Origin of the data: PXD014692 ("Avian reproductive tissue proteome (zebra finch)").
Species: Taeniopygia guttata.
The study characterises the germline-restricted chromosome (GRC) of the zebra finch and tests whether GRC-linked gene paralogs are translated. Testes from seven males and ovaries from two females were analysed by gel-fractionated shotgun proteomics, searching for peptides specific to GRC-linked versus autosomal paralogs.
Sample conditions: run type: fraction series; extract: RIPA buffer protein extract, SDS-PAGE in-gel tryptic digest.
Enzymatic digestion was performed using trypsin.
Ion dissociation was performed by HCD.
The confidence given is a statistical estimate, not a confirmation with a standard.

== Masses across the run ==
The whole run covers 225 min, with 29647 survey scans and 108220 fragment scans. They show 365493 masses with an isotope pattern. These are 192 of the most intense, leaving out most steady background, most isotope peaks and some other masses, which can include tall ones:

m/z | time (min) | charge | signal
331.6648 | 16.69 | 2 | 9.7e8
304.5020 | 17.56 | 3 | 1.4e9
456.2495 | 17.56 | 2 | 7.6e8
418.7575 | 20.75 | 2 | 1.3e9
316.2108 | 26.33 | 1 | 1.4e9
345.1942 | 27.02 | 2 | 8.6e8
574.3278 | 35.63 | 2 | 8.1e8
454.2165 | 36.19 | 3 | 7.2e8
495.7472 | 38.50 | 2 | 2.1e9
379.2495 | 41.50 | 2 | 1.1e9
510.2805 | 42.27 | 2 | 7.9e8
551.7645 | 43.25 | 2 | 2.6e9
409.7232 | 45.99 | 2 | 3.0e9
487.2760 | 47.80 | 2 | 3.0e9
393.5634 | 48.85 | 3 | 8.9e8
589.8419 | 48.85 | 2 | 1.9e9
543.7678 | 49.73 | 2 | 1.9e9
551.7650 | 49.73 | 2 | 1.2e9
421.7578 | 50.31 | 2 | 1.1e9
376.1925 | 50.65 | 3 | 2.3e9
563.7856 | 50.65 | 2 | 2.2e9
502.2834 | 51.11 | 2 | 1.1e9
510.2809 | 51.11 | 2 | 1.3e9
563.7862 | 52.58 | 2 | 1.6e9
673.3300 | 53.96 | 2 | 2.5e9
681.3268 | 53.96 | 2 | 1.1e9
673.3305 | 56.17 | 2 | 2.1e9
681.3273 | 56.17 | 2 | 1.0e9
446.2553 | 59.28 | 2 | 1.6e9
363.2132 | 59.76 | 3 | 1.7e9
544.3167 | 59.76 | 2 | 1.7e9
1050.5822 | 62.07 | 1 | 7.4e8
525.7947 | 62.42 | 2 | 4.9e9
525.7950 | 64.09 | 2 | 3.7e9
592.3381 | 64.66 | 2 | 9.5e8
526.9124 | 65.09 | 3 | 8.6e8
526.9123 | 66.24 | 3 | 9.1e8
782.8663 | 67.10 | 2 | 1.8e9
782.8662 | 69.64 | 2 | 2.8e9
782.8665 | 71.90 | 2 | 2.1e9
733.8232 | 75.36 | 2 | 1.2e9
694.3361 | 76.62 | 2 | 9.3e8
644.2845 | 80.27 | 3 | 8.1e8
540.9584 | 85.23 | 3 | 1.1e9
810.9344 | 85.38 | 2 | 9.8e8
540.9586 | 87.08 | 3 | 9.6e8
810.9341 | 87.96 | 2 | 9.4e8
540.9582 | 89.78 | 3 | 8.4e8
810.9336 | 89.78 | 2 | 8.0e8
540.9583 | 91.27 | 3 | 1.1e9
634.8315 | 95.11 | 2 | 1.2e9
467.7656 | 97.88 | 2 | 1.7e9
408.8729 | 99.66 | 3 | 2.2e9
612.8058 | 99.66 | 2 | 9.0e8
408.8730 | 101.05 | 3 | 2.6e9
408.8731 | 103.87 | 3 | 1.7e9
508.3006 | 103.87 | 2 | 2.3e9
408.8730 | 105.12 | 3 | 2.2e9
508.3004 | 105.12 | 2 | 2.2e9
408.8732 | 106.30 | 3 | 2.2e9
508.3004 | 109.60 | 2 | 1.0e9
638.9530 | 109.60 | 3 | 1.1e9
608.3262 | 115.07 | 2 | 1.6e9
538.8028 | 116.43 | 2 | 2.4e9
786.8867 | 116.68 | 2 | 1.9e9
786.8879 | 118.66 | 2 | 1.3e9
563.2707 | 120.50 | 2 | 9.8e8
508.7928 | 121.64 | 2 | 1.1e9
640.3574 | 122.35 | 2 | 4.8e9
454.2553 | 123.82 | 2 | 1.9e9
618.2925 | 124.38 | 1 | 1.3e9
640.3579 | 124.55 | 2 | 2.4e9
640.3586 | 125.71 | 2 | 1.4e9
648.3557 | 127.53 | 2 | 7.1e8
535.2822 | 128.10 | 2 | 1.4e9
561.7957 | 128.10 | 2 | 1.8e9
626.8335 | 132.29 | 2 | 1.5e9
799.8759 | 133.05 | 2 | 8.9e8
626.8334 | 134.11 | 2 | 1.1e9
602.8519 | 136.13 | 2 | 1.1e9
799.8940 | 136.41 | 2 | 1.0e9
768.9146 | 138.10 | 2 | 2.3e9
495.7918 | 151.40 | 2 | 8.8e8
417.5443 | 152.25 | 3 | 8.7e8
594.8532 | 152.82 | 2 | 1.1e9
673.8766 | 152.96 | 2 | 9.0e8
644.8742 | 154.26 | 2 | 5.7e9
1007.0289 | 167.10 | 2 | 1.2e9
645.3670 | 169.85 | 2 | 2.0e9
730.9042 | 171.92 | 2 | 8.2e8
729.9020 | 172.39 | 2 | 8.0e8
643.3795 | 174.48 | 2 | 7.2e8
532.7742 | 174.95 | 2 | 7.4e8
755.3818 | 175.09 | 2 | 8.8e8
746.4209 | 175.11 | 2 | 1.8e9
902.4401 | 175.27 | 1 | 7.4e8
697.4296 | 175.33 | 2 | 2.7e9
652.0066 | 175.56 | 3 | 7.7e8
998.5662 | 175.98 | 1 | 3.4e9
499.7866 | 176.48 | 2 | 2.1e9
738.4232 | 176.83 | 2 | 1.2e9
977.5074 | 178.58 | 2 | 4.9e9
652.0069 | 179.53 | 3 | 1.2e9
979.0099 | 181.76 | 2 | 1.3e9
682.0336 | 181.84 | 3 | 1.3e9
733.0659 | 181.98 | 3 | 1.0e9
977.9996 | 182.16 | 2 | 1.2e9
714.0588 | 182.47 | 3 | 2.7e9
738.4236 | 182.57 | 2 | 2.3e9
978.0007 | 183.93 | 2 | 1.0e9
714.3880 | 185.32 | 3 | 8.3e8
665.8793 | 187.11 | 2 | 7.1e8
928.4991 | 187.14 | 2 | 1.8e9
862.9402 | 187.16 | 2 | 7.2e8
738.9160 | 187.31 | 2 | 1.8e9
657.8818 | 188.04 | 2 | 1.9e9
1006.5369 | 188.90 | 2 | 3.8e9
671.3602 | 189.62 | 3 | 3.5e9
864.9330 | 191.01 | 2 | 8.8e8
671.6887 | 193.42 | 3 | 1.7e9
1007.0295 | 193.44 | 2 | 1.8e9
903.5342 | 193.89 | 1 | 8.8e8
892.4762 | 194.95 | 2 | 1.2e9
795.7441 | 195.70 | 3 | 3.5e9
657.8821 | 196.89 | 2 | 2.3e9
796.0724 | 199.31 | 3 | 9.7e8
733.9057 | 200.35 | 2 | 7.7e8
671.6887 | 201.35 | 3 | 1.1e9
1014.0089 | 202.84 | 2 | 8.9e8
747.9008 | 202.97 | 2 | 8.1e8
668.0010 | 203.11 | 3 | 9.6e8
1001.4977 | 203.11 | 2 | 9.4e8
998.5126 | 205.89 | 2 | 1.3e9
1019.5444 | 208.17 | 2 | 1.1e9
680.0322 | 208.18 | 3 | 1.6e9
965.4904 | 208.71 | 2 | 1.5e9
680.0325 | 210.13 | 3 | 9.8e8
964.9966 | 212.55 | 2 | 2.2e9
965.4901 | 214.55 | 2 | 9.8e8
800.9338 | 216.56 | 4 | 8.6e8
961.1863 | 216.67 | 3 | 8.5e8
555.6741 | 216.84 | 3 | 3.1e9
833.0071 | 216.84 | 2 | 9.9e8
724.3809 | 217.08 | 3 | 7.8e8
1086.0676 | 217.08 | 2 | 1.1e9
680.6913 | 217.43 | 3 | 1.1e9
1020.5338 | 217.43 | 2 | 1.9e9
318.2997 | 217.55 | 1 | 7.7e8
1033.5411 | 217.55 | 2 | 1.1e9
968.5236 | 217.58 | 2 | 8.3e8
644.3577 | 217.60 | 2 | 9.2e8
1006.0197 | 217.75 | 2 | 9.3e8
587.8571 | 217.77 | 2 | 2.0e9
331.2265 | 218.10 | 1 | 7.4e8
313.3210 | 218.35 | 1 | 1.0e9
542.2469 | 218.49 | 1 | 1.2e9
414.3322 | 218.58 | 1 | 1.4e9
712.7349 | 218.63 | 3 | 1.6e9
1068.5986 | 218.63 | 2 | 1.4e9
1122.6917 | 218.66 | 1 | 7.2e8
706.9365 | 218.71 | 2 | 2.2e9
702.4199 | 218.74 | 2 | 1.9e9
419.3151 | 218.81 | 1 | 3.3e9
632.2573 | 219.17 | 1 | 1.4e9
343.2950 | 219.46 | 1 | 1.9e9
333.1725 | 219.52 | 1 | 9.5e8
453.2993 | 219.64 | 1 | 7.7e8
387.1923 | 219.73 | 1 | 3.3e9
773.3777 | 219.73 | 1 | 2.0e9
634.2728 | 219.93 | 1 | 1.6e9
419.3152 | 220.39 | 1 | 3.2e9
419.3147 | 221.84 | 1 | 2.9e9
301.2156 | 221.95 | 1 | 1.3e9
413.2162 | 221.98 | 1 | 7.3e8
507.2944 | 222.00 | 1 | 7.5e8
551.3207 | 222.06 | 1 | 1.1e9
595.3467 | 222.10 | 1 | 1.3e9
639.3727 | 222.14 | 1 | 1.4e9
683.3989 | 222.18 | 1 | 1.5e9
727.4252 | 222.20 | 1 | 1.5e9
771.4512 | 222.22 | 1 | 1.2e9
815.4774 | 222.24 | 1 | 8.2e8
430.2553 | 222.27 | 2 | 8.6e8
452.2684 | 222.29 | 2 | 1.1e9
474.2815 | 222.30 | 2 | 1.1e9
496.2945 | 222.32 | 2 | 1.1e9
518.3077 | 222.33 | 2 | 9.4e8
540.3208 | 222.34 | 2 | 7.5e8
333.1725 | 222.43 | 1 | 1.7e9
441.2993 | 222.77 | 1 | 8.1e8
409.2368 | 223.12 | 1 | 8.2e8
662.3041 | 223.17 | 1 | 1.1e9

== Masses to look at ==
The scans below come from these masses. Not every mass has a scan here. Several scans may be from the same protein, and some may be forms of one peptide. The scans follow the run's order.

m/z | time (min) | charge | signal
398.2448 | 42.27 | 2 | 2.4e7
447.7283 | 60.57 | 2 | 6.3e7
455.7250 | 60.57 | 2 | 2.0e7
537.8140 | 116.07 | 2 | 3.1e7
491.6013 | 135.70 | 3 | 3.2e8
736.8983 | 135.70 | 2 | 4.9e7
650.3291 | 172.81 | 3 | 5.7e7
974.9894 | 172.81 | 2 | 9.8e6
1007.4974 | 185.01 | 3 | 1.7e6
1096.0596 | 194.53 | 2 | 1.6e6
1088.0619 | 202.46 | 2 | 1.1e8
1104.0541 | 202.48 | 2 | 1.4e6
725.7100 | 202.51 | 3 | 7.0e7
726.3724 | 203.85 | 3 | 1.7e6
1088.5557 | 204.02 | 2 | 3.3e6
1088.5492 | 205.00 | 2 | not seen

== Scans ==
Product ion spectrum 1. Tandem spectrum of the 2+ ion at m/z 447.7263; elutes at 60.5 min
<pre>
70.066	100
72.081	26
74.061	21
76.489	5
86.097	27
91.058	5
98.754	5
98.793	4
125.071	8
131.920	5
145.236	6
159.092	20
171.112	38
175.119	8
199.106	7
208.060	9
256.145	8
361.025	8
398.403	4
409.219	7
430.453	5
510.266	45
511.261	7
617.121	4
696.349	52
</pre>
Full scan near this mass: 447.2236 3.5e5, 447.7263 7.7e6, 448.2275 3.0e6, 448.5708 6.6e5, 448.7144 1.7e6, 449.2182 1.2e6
Peak annotations: 175.119 = y1, 409.219 = y3, 510.266 = y4, 696.349 = y5, 199.106 = b2, 74.061 = a1, 171.112 = a2, 70.066 = immonium P, 159.092 = immonium W
Sequence: TPWTFSR
Confidence in the match: 0.70

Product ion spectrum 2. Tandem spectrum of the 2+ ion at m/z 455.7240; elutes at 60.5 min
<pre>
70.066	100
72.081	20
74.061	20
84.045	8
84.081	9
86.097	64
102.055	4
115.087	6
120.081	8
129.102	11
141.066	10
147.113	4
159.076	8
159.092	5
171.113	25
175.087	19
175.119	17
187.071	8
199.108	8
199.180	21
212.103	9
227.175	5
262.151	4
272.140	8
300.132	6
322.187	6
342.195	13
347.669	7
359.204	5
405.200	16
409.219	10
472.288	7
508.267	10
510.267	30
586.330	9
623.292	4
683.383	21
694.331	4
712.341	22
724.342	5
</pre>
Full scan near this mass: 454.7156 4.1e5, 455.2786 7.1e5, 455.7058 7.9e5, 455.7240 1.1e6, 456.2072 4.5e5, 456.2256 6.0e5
Peak annotations: 175.119 = y1, 262.151 = y2, 409.219 = y3, 510.267 = y4, 712.341 = y5, 405.200 = y6(2+), 199.108 = b2, 694.331 = y5-H2O, 347.669 = y5-H2O(2+), 74.061 = a1, 171.113 = a2, 272.140 = int. PW[Oxidation]-CO, 300.132 = int. PW[Oxidation], 70.066 = immonium P, 120.081 = immonium F, 159.092 = immonium W
Sequence: TPW[Oxidation]TFSR
Confidence in the match: 0.90

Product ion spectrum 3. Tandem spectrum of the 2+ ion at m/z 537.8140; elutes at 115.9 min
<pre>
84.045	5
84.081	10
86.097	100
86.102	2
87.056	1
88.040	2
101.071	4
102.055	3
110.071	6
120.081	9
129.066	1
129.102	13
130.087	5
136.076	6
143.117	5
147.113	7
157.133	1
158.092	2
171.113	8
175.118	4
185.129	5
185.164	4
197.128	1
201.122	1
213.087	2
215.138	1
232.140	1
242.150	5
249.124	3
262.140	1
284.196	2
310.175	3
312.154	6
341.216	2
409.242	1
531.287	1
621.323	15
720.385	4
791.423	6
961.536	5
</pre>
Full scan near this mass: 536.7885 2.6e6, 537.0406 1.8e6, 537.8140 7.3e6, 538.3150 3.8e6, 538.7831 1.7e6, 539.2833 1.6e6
Peak annotations: 147.113 = y1, 310.175 = y2, 409.242 = y3, 621.323 = y5, 720.385 = y6, 791.423 = y7, 961.536 = y9, 171.113 = b2, 284.196 = b3, 129.102 = y1-H2O, 130.087 = y1-NH3, 143.117 = a2, 157.133 = int. IA-CO, 185.129 = int. IA, 197.128 = int. VP, 213.087 = int. PD, 242.150 = int. GIA, 312.154 = int. VPD, 341.216 = int. GIAV, 84.081 = immonium K-NH3, 86.097 = immonium L/I, 88.040 = immonium D, 136.076 = immonium Y
Sequence: IGIAVPDVYK
Confidence in the match: 0.99

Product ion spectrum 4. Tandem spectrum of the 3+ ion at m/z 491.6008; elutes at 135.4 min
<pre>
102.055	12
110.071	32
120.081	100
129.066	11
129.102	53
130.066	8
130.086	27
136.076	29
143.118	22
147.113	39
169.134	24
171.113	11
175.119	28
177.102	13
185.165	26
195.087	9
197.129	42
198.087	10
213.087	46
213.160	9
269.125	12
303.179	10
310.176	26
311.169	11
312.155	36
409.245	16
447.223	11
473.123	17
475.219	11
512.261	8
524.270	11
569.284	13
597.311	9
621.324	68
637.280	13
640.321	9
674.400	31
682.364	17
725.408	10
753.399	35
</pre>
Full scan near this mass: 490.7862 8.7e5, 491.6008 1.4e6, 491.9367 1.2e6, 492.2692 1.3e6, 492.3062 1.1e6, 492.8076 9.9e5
Against scan 3, the neutral mass is about 398.17 Da heavier. The peaks in common include that scan's y1, y2, y3 and y5. Shifted by that mass: that scan's b2 to 569.284 (b6 here), b3 to 682.364 (b7 here).
Peak annotations: 147.113 = y1, 310.176 = y2, 409.245 = y3, 524.270 = y4, 621.324 = y5, 311.169 = y5(2+), 512.261 = b5, 569.284 = b6, 682.364 = b7, 753.399 = b8, 129.102 = y1-H2O, 130.086 = y1-NH3, 177.102 = a2, 725.408 = a8, 143.118 = int. IG-CO, 169.134 = int. VP-CO, 171.113 = int. IG, 195.087 = int. GH, 197.129 = int. VP, 213.087 = int. PD, 312.155 = int. VPD, 475.219 = int. PDVY, 110.071 = immonium H, 120.081 = immonium F, 136.076 = immonium Y
Sequence: GFGHIGIAVPDVYK
Confidence in the match: 0.99

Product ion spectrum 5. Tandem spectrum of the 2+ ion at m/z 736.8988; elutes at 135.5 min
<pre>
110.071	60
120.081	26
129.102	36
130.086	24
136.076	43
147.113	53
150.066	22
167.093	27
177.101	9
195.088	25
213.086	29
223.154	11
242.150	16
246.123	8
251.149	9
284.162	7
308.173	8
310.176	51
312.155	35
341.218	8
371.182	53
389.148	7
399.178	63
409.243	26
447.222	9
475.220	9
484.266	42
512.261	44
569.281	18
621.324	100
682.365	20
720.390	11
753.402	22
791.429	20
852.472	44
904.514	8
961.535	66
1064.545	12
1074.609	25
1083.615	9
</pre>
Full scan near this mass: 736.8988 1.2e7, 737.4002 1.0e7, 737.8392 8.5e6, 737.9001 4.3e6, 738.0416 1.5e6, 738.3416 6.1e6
The same neutral mass as scan 4, in a different charge state and at about the same time. The peaks in common include scan 4's b5, b6, b7, b8, y1, y2, y3 and y5.
Peak annotations: 147.113 = y1, 310.176 = y2, 409.243 = y3, 621.324 = y5, 720.390 = y6, 791.429 = y7, 904.514 = y8, 961.535 = y9, 1074.609 = y10, 399.178 = b4, 512.261 = b5, 569.281 = b6, 682.365 = b7, 753.402 = b8, 852.472 = b9, 1064.545 = b11, 129.102 = y1-H2O, 130.086 = y1-NH3, 177.101 = a2, 371.182 = a4, 484.266 = a5, 167.093 = int. GH-CO, 195.088 = int. GH, 213.086 = int. PD, 223.154 = int. HI-CO, 242.150 = int. GIA, 251.149 = int. HI, 308.173 = int. GHI, 312.155 = int. VPD, 341.218 = int. GIAV, 475.220 = int. PDVY, 110.071 = immonium H, 120.081 = immonium F, 136.076 = immonium Y
Sequence: GFGHIGIAVPDVYK
Confidence in the match: 0.99

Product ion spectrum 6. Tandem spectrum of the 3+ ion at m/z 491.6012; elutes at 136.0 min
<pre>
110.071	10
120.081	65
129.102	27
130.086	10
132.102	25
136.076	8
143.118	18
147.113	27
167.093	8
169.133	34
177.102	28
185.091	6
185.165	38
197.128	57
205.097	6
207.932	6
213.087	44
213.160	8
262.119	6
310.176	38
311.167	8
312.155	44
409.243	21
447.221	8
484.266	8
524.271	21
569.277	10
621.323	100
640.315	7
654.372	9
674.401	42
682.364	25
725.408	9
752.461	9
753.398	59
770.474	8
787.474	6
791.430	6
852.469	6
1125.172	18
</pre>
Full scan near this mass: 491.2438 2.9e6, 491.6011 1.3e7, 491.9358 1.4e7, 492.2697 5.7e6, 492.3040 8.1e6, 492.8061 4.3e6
The same precursor as scan 4. The peaks in common include scan 4's b7, b8, y1, y2, y3, y4, y5 and y5(2+).
Peak annotations: 147.113 = y1, 310.176 = y2, 409.243 = y3, 524.271 = y4, 621.323 = y5, 311.167 = y5(2+), 791.430 = y7, 205.097 = b2, 262.119 = b3, 569.277 = b6, 682.364 = b7, 753.398 = b8, 852.469 = b9, 129.102 = y1-H2O, 130.086 = y1-NH3, 177.102 = a2, 654.372 = a7, 725.408 = a8, 169.133 = int. VP-CO, 185.091 = int. PD-CO, 197.128 = int. VP, 213.087 = int. PD, 312.155 = int. VPD, 110.071 = immonium H, 120.081 = immonium F, 136.076 = immonium Y
Sequence: GFGHIGIAVPDVYK
Confidence in the match: 0.99

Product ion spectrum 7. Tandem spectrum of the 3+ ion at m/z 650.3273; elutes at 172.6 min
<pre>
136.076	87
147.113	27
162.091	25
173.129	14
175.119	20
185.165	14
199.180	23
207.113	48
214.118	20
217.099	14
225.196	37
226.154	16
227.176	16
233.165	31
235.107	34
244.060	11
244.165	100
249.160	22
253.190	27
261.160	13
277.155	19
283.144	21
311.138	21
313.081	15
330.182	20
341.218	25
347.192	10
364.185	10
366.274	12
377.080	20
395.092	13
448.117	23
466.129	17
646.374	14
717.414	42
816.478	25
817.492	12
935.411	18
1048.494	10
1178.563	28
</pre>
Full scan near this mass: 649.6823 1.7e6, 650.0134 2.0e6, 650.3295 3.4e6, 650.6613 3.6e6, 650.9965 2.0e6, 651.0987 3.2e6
Peak annotations: 147.113 = y1, 244.165 = y2, 1178.563 = y10, 235.107 = b2, 226.154 = y2-H2O, 217.099 = b2-H2O, 330.182 = b3-H2O, 207.113 = a2, 364.185 = int. SLY, 136.076 = immonium Y
Sequence: FSLYFLGYEDKNDIPK
Confidence in the match: 0.90

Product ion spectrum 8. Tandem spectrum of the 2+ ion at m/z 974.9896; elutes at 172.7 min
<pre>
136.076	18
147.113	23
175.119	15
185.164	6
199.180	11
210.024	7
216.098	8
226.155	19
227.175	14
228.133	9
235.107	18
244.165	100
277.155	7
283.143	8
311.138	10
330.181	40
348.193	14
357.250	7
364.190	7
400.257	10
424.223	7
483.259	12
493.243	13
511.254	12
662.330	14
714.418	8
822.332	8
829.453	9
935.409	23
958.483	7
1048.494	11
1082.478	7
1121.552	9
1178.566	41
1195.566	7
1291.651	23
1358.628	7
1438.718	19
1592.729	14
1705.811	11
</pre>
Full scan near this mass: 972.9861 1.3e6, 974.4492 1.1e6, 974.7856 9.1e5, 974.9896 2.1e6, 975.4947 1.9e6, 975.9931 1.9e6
Same neutral mass as scan 7, at another charge and at about the same time. The peaks in common include that scan's b2, y1, y2 and y10.
Peak annotations: 147.113 = y1, 244.165 = y2, 357.250 = y3, 714.418 = y6, 958.483 = y8, 1121.552 = y9, 1178.566 = y10, 1291.651 = y11, 1438.718 = y12, 235.107 = b2, 348.193 = b3, 511.254 = b4, 1592.729 = b13, 1705.811 = b14, 226.155 = y2-H2O, 330.181 = b3-H2O, 493.243 = b4-H2O, 483.259 = a4, 277.155 = int. LY, 283.143 = int. YF-CO, 311.138 = int. YF, 424.223 = int. LYF, 136.076 = immonium Y
Sequence: FSLYFLGYEDKNDIPK
Confidence in the match: 0.99

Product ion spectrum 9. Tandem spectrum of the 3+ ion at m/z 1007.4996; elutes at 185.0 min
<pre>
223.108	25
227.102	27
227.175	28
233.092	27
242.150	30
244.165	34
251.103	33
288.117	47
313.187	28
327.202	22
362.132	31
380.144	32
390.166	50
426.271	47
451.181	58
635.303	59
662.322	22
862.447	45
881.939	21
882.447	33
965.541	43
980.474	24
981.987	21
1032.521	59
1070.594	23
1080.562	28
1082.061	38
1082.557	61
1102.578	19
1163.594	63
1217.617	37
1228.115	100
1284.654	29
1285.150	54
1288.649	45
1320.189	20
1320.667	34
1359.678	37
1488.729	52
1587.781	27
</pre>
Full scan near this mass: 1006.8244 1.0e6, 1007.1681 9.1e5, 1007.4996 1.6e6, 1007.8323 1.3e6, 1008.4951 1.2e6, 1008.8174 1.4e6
Peak annotations: 965.541 = y8, 1080.562 = y9, 881.939 = y15(2+), 981.987 = y17(2+), 1032.521 = y18(2+), 1082.061 = y19(2+), 1163.594 = y20(2+), 1228.115 = y21(2+), 1284.654 = y22(2+), 1320.189 = y23(2+), 251.103 = b2, 380.144 = b3, 451.181 = b4, 635.303 = y5-NH3, 233.092 = b2-H2O, 362.132 = b3-H2O, 223.108 = a2, 227.175 = int. IL, 288.117 = int. SEA, 882.447 = y15(2+) iso1, 1082.557 = y19(2+) iso1, 1285.150 = y22(2+) iso1
Sequence: YSEAIEYVTSLGEQRPDDLSILYSNR with an M+2 precursor
Confidence in the match: 0.90

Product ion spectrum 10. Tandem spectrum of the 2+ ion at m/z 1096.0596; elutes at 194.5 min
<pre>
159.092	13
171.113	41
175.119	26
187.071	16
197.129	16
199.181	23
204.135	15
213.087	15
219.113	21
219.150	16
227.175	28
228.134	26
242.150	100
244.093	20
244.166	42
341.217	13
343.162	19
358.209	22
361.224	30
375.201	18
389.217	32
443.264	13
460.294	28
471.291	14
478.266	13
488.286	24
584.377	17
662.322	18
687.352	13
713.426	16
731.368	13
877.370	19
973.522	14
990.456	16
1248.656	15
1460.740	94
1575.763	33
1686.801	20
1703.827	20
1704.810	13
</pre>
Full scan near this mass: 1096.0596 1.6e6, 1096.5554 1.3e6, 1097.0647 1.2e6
Peak annotations: 244.166 = y2, 358.209 = y3, 471.291 = y4, 584.377 = y5, 713.426 = y6, 1248.656 = y10, 1460.740 = y12, 1575.763 = y13, 1703.827 = y14, 171.113 = b2, 242.150 = b3, 389.217 = b4, 488.286 = b5, 731.368 = b7, 1686.801 = y14-NH3, 361.224 = a4, 460.294 = a5, 199.181 = int. IL-CO, 213.087 = int. DP, 219.113 = int. AF, 227.175 = int. IL, 228.134 = int. VQ, 244.093 = int. QD, 341.217 = int. ILN, 343.162 = int. VQD, 375.201 = int. FVQ, 159.092 = immonium W
Sequence: GLAFVQDPDGYW[Oxidation]IEILNPK
Confidence in the match: 0.70

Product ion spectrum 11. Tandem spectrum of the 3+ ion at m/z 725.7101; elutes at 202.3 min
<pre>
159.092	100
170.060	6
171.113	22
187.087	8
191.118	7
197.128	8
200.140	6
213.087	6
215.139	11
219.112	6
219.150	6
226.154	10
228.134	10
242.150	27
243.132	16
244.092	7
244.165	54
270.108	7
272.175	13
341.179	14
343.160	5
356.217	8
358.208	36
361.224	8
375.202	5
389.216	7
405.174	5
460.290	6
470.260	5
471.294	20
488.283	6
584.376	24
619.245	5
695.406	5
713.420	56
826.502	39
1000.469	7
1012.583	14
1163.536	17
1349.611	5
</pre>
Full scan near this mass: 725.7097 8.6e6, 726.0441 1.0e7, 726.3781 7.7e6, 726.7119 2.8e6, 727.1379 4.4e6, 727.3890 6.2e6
Peak annotations: 244.165 = y2, 358.208 = y3, 471.294 = y4, 584.376 = y5, 713.420 = y6, 826.502 = y7, 1012.583 = y8, 171.113 = b2, 242.150 = b3, 389.216 = b4, 488.283 = b5, 1000.469 = b10, 1163.536 = b11, 1349.611 = b12, 226.154 = y2-H2O, 341.179 = y3-NH3, 695.406 = y6-H2O, 361.224 = a4, 460.290 = a5, 191.118 = int. AF-CO, 200.140 = int. VQ-CO, 213.087 = int. DP, 215.139 = int. IE-CO, 219.112 = int. AF, 228.134 = int. VQ, 243.132 = int. IE, 244.092 = int. QD, 270.108 = int. PDG, 343.160 = int. VQD, 356.217 = int. IEI, 375.202 = int. FVQ, 470.260 = int. EILN, 159.092 = immonium W
Sequence: GLAFVQDPDGYWIEILNPK
Confidence in the match: 0.99

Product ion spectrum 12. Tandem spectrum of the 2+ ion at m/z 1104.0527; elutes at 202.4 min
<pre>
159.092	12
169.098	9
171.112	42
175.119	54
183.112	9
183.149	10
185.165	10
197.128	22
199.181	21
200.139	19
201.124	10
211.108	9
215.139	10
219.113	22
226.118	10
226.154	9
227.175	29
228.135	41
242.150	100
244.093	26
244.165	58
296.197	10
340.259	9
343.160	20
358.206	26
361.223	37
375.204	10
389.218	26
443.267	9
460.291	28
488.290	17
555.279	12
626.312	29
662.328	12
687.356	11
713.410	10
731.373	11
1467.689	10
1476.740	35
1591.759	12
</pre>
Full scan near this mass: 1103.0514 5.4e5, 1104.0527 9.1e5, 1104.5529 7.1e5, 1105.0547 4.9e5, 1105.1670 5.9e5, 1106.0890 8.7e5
Relative to scan 11, the neutral mass is about 31.98 Da heavier. Shared peaks include that scan's b2, b3, b4, b5, y2, y3 and y6.
Peak annotations: 244.165 = y2, 358.206 = y3, 713.410 = y6, 1476.740 = y12, 1591.759 = y13, 171.112 = b2, 242.150 = b3, 389.218 = b4, 488.290 = b5, 731.373 = b7, 226.154 = y2-H2O, 361.223 = a4, 460.291 = a5, 199.181 = int. IL-CO, 200.139 = int. VQ-CO, 219.113 = int. AF, 227.175 = int. IL, 228.135 = int. VQ, 244.093 = int. QD, 343.160 = int. VQD, 375.204 = int. FVQ, 159.092 = immonium W
Sequence: GLAFVQDPDGYW[Dioxidation]IEILNPK
Confidence in the match: 0.80

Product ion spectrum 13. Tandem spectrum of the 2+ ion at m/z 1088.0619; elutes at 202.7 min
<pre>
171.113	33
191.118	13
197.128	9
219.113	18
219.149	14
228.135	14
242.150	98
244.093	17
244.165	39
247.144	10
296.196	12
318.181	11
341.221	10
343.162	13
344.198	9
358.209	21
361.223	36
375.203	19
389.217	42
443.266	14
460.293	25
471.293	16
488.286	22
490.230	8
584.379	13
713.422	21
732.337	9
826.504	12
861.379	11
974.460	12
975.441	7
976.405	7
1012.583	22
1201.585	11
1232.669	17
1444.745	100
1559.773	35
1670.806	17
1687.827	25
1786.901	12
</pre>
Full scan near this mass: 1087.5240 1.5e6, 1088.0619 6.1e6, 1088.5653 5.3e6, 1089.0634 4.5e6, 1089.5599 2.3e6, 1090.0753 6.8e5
The same neutral mass as scan 11, at another charge and at about the same time. Recurring here: that scan's b5, y2, y3, y4, y5, y6, y7 and y8.
Peak annotations: 244.165 = y2, 358.209 = y3, 471.293 = y4, 584.379 = y5, 713.422 = y6, 826.504 = y7, 1012.583 = y8, 1232.669 = y10, 1444.745 = y12, 1559.773 = y13, 1687.827 = y14, 1786.901 = y15, 171.113 = b2, 242.150 = b3, 389.217 = b4, 488.286 = b5, 1670.806 = y14-NH3, 361.223 = a4, 460.293 = a5, 191.118 = int. AF-CO, 219.113 = int. AF, 219.149 = int. FV-CO, 228.135 = int. VQ, 244.093 = int. QD, 247.144 = int. FV, 318.181 = int. AFV, 341.221 = int. ILN, 343.162 = int. VQD, 375.203 = int. FVQ, 490.230 = int. FVQD, 732.337 = int. PDGYWI
Sequence: GLAFVQDPDGYWIEILNPK
Confidence in the match: 0.99

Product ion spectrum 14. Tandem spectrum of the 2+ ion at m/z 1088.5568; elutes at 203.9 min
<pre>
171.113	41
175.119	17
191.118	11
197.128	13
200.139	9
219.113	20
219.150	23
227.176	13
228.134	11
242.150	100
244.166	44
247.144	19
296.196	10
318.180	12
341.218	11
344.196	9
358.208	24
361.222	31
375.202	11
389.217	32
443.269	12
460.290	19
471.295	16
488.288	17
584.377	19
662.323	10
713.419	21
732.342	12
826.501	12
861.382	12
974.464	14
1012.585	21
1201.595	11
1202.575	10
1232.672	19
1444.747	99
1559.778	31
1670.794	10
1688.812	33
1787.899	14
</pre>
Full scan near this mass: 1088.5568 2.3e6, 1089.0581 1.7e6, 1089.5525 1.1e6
Relative to scan 13, the neutral mass is about 0.99 Da heavier. Shared peaks include that scan's y4, y5, y6, y7, y8, y10, y12 and y13. Shifted by that mass: that scan's y14 to 1688.812, y15 to 1787.899.
Peak annotations: 244.166 = y2, 358.208 = y3, 471.295 = y4, 584.377 = y5, 713.419 = y6, 826.501 = y7, 1012.585 = y8, 1232.672 = y10, 1444.747 = y12, 1559.778 = y13, 1688.812 = y14, 1787.899 = y15, 171.113 = b2, 242.150 = b3, 389.217 = b4, 488.288 = b5, 1670.794 = y14-H2O, 361.222 = a4, 460.290 = a5, 191.118 = int. AF-CO, 200.139 = int. LN-CO, 219.113 = int. AF, 219.150 = int. FV-CO, 227.176 = int. IL, 228.134 = int. LN, 247.144 = int. FV, 318.180 = int. AFV, 341.218 = int. ILN
Sequence: GLAFVQ[Deamidated]DPDGYWIEILNPK
Confidence in the match: 0.95
Other possibilities: GLAFVQDPDGYWIEILNPK with an M+1 precursor, probability 0.05

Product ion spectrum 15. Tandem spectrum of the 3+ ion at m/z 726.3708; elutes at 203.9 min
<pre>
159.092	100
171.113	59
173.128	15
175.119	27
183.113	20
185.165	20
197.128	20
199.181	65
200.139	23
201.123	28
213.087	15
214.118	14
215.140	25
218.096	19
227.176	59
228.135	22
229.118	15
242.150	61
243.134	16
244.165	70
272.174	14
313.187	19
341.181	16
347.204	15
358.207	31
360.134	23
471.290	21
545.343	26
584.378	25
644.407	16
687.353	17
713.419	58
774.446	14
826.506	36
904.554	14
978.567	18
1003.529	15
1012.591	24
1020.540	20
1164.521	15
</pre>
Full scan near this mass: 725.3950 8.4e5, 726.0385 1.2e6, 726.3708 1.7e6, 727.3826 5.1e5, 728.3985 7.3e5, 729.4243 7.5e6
Peak annotations: 244.165 = y2, 358.207 = y3, 471.290 = y4, 584.378 = y5, 713.419 = y6, 826.506 = y7, 1012.591 = y8, 171.113 = b2, 242.150 = b3, 1164.521 = b11, 341.181 = y3-NH3, 199.181 = int. IL-CO, 200.139 = int. LN-CO, 201.123 = int. VQ[Deamidated]-CO, 213.087 = int. DP, 215.140 = int. IE-CO, 227.176 = int. IL, 228.135 = int. LN, 229.118 = int. VQ[Deamidated], 243.134 = int. IE, 159.092 = immonium W
Sequence: GLAFVQ[Deamidated]DPDGYWIEILNPK with an M+1 precursor
Confidence in the match: 0.85

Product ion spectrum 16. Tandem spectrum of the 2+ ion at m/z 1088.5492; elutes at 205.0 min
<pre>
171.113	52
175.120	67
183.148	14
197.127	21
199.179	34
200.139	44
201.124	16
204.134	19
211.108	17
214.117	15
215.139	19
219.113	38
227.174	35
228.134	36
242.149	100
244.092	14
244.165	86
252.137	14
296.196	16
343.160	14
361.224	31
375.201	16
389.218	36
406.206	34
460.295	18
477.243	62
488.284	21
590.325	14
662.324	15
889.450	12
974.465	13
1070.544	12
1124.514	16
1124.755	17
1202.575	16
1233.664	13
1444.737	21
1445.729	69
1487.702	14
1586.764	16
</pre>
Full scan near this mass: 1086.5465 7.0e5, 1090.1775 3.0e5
The same precursor as scan 14. A modification may sit on another residue here, which would move the fragments between the two sites. Recurring here: that scan's b2, b3, b4, b5 and y2.
Peak annotations: 244.165 = y2, 1445.729 = y12, 171.113 = b2, 242.149 = b3, 389.218 = b4, 488.284 = b5, 361.224 = a4, 460.295 = a5, 343.160 = int. VQD, 375.201 = int. FVQ
Sequence: GLAFVQDPDGYWIEILN[Deamidated]PK
Confidence in the match: 0.75

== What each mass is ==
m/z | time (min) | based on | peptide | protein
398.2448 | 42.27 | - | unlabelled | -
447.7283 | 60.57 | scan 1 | TPWTFSR (uncertain) | GLO1, if the peptide is right
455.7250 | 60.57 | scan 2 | TPW[Oxidation]TFSR | GLO1
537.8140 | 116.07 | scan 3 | IGIAVPDVYK | GLO1
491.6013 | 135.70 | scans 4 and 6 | GFGHIGIAVPDVYK | GLO1
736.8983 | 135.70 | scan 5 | GFGHIGIAVPDVYK | GLO1
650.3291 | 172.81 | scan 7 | FSLYFLGYEDKNDIPK | GLO1
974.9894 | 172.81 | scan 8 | FSLYFLGYEDKNDIPK | GLO1
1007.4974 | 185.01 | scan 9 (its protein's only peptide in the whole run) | YSEAIEYVTSLGEQRPDDLSILYSNR with an M+2 precursor | SPAG1 (rests on one peptide)
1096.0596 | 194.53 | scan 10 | GLAFVQDPDGYW[Oxidation]IEILNPK (uncertain) | GLO1, if the peptide is right
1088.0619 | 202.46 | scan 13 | GLAFVQDPDGYWIEILNPK | GLO1
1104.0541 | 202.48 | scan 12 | GLAFVQDPDGYW[Dioxidation]IEILNPK (uncertain) | GLO1, if the peptide is right
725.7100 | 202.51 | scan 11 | GLAFVQDPDGYWIEILNPK | GLO1
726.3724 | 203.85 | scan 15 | GLAFVQ[Deamidated]DPDGYWIEILNPK with an M+1 precursor | GLO1
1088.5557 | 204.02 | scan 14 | GLAFVQ[Deamidated]DPDGYWIEILNPK | GLO1
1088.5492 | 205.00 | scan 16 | GLAFVQDPDGYWIEILN[Deamidated]PK (uncertain) | GLO1, if the peptide is right

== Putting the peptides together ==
- Scans 2, 3, 4, 5, 6, 7, 8, 11, 13, 14 and 15: 5 peptides of Lactoylglutathione lyase (GLO1, A0A674GFC7). These scans cover residues 67-82, 88-94, 123-136 and 159-177 of its 195 residues. Scans 1, 10, 12 and 16 may belong here too.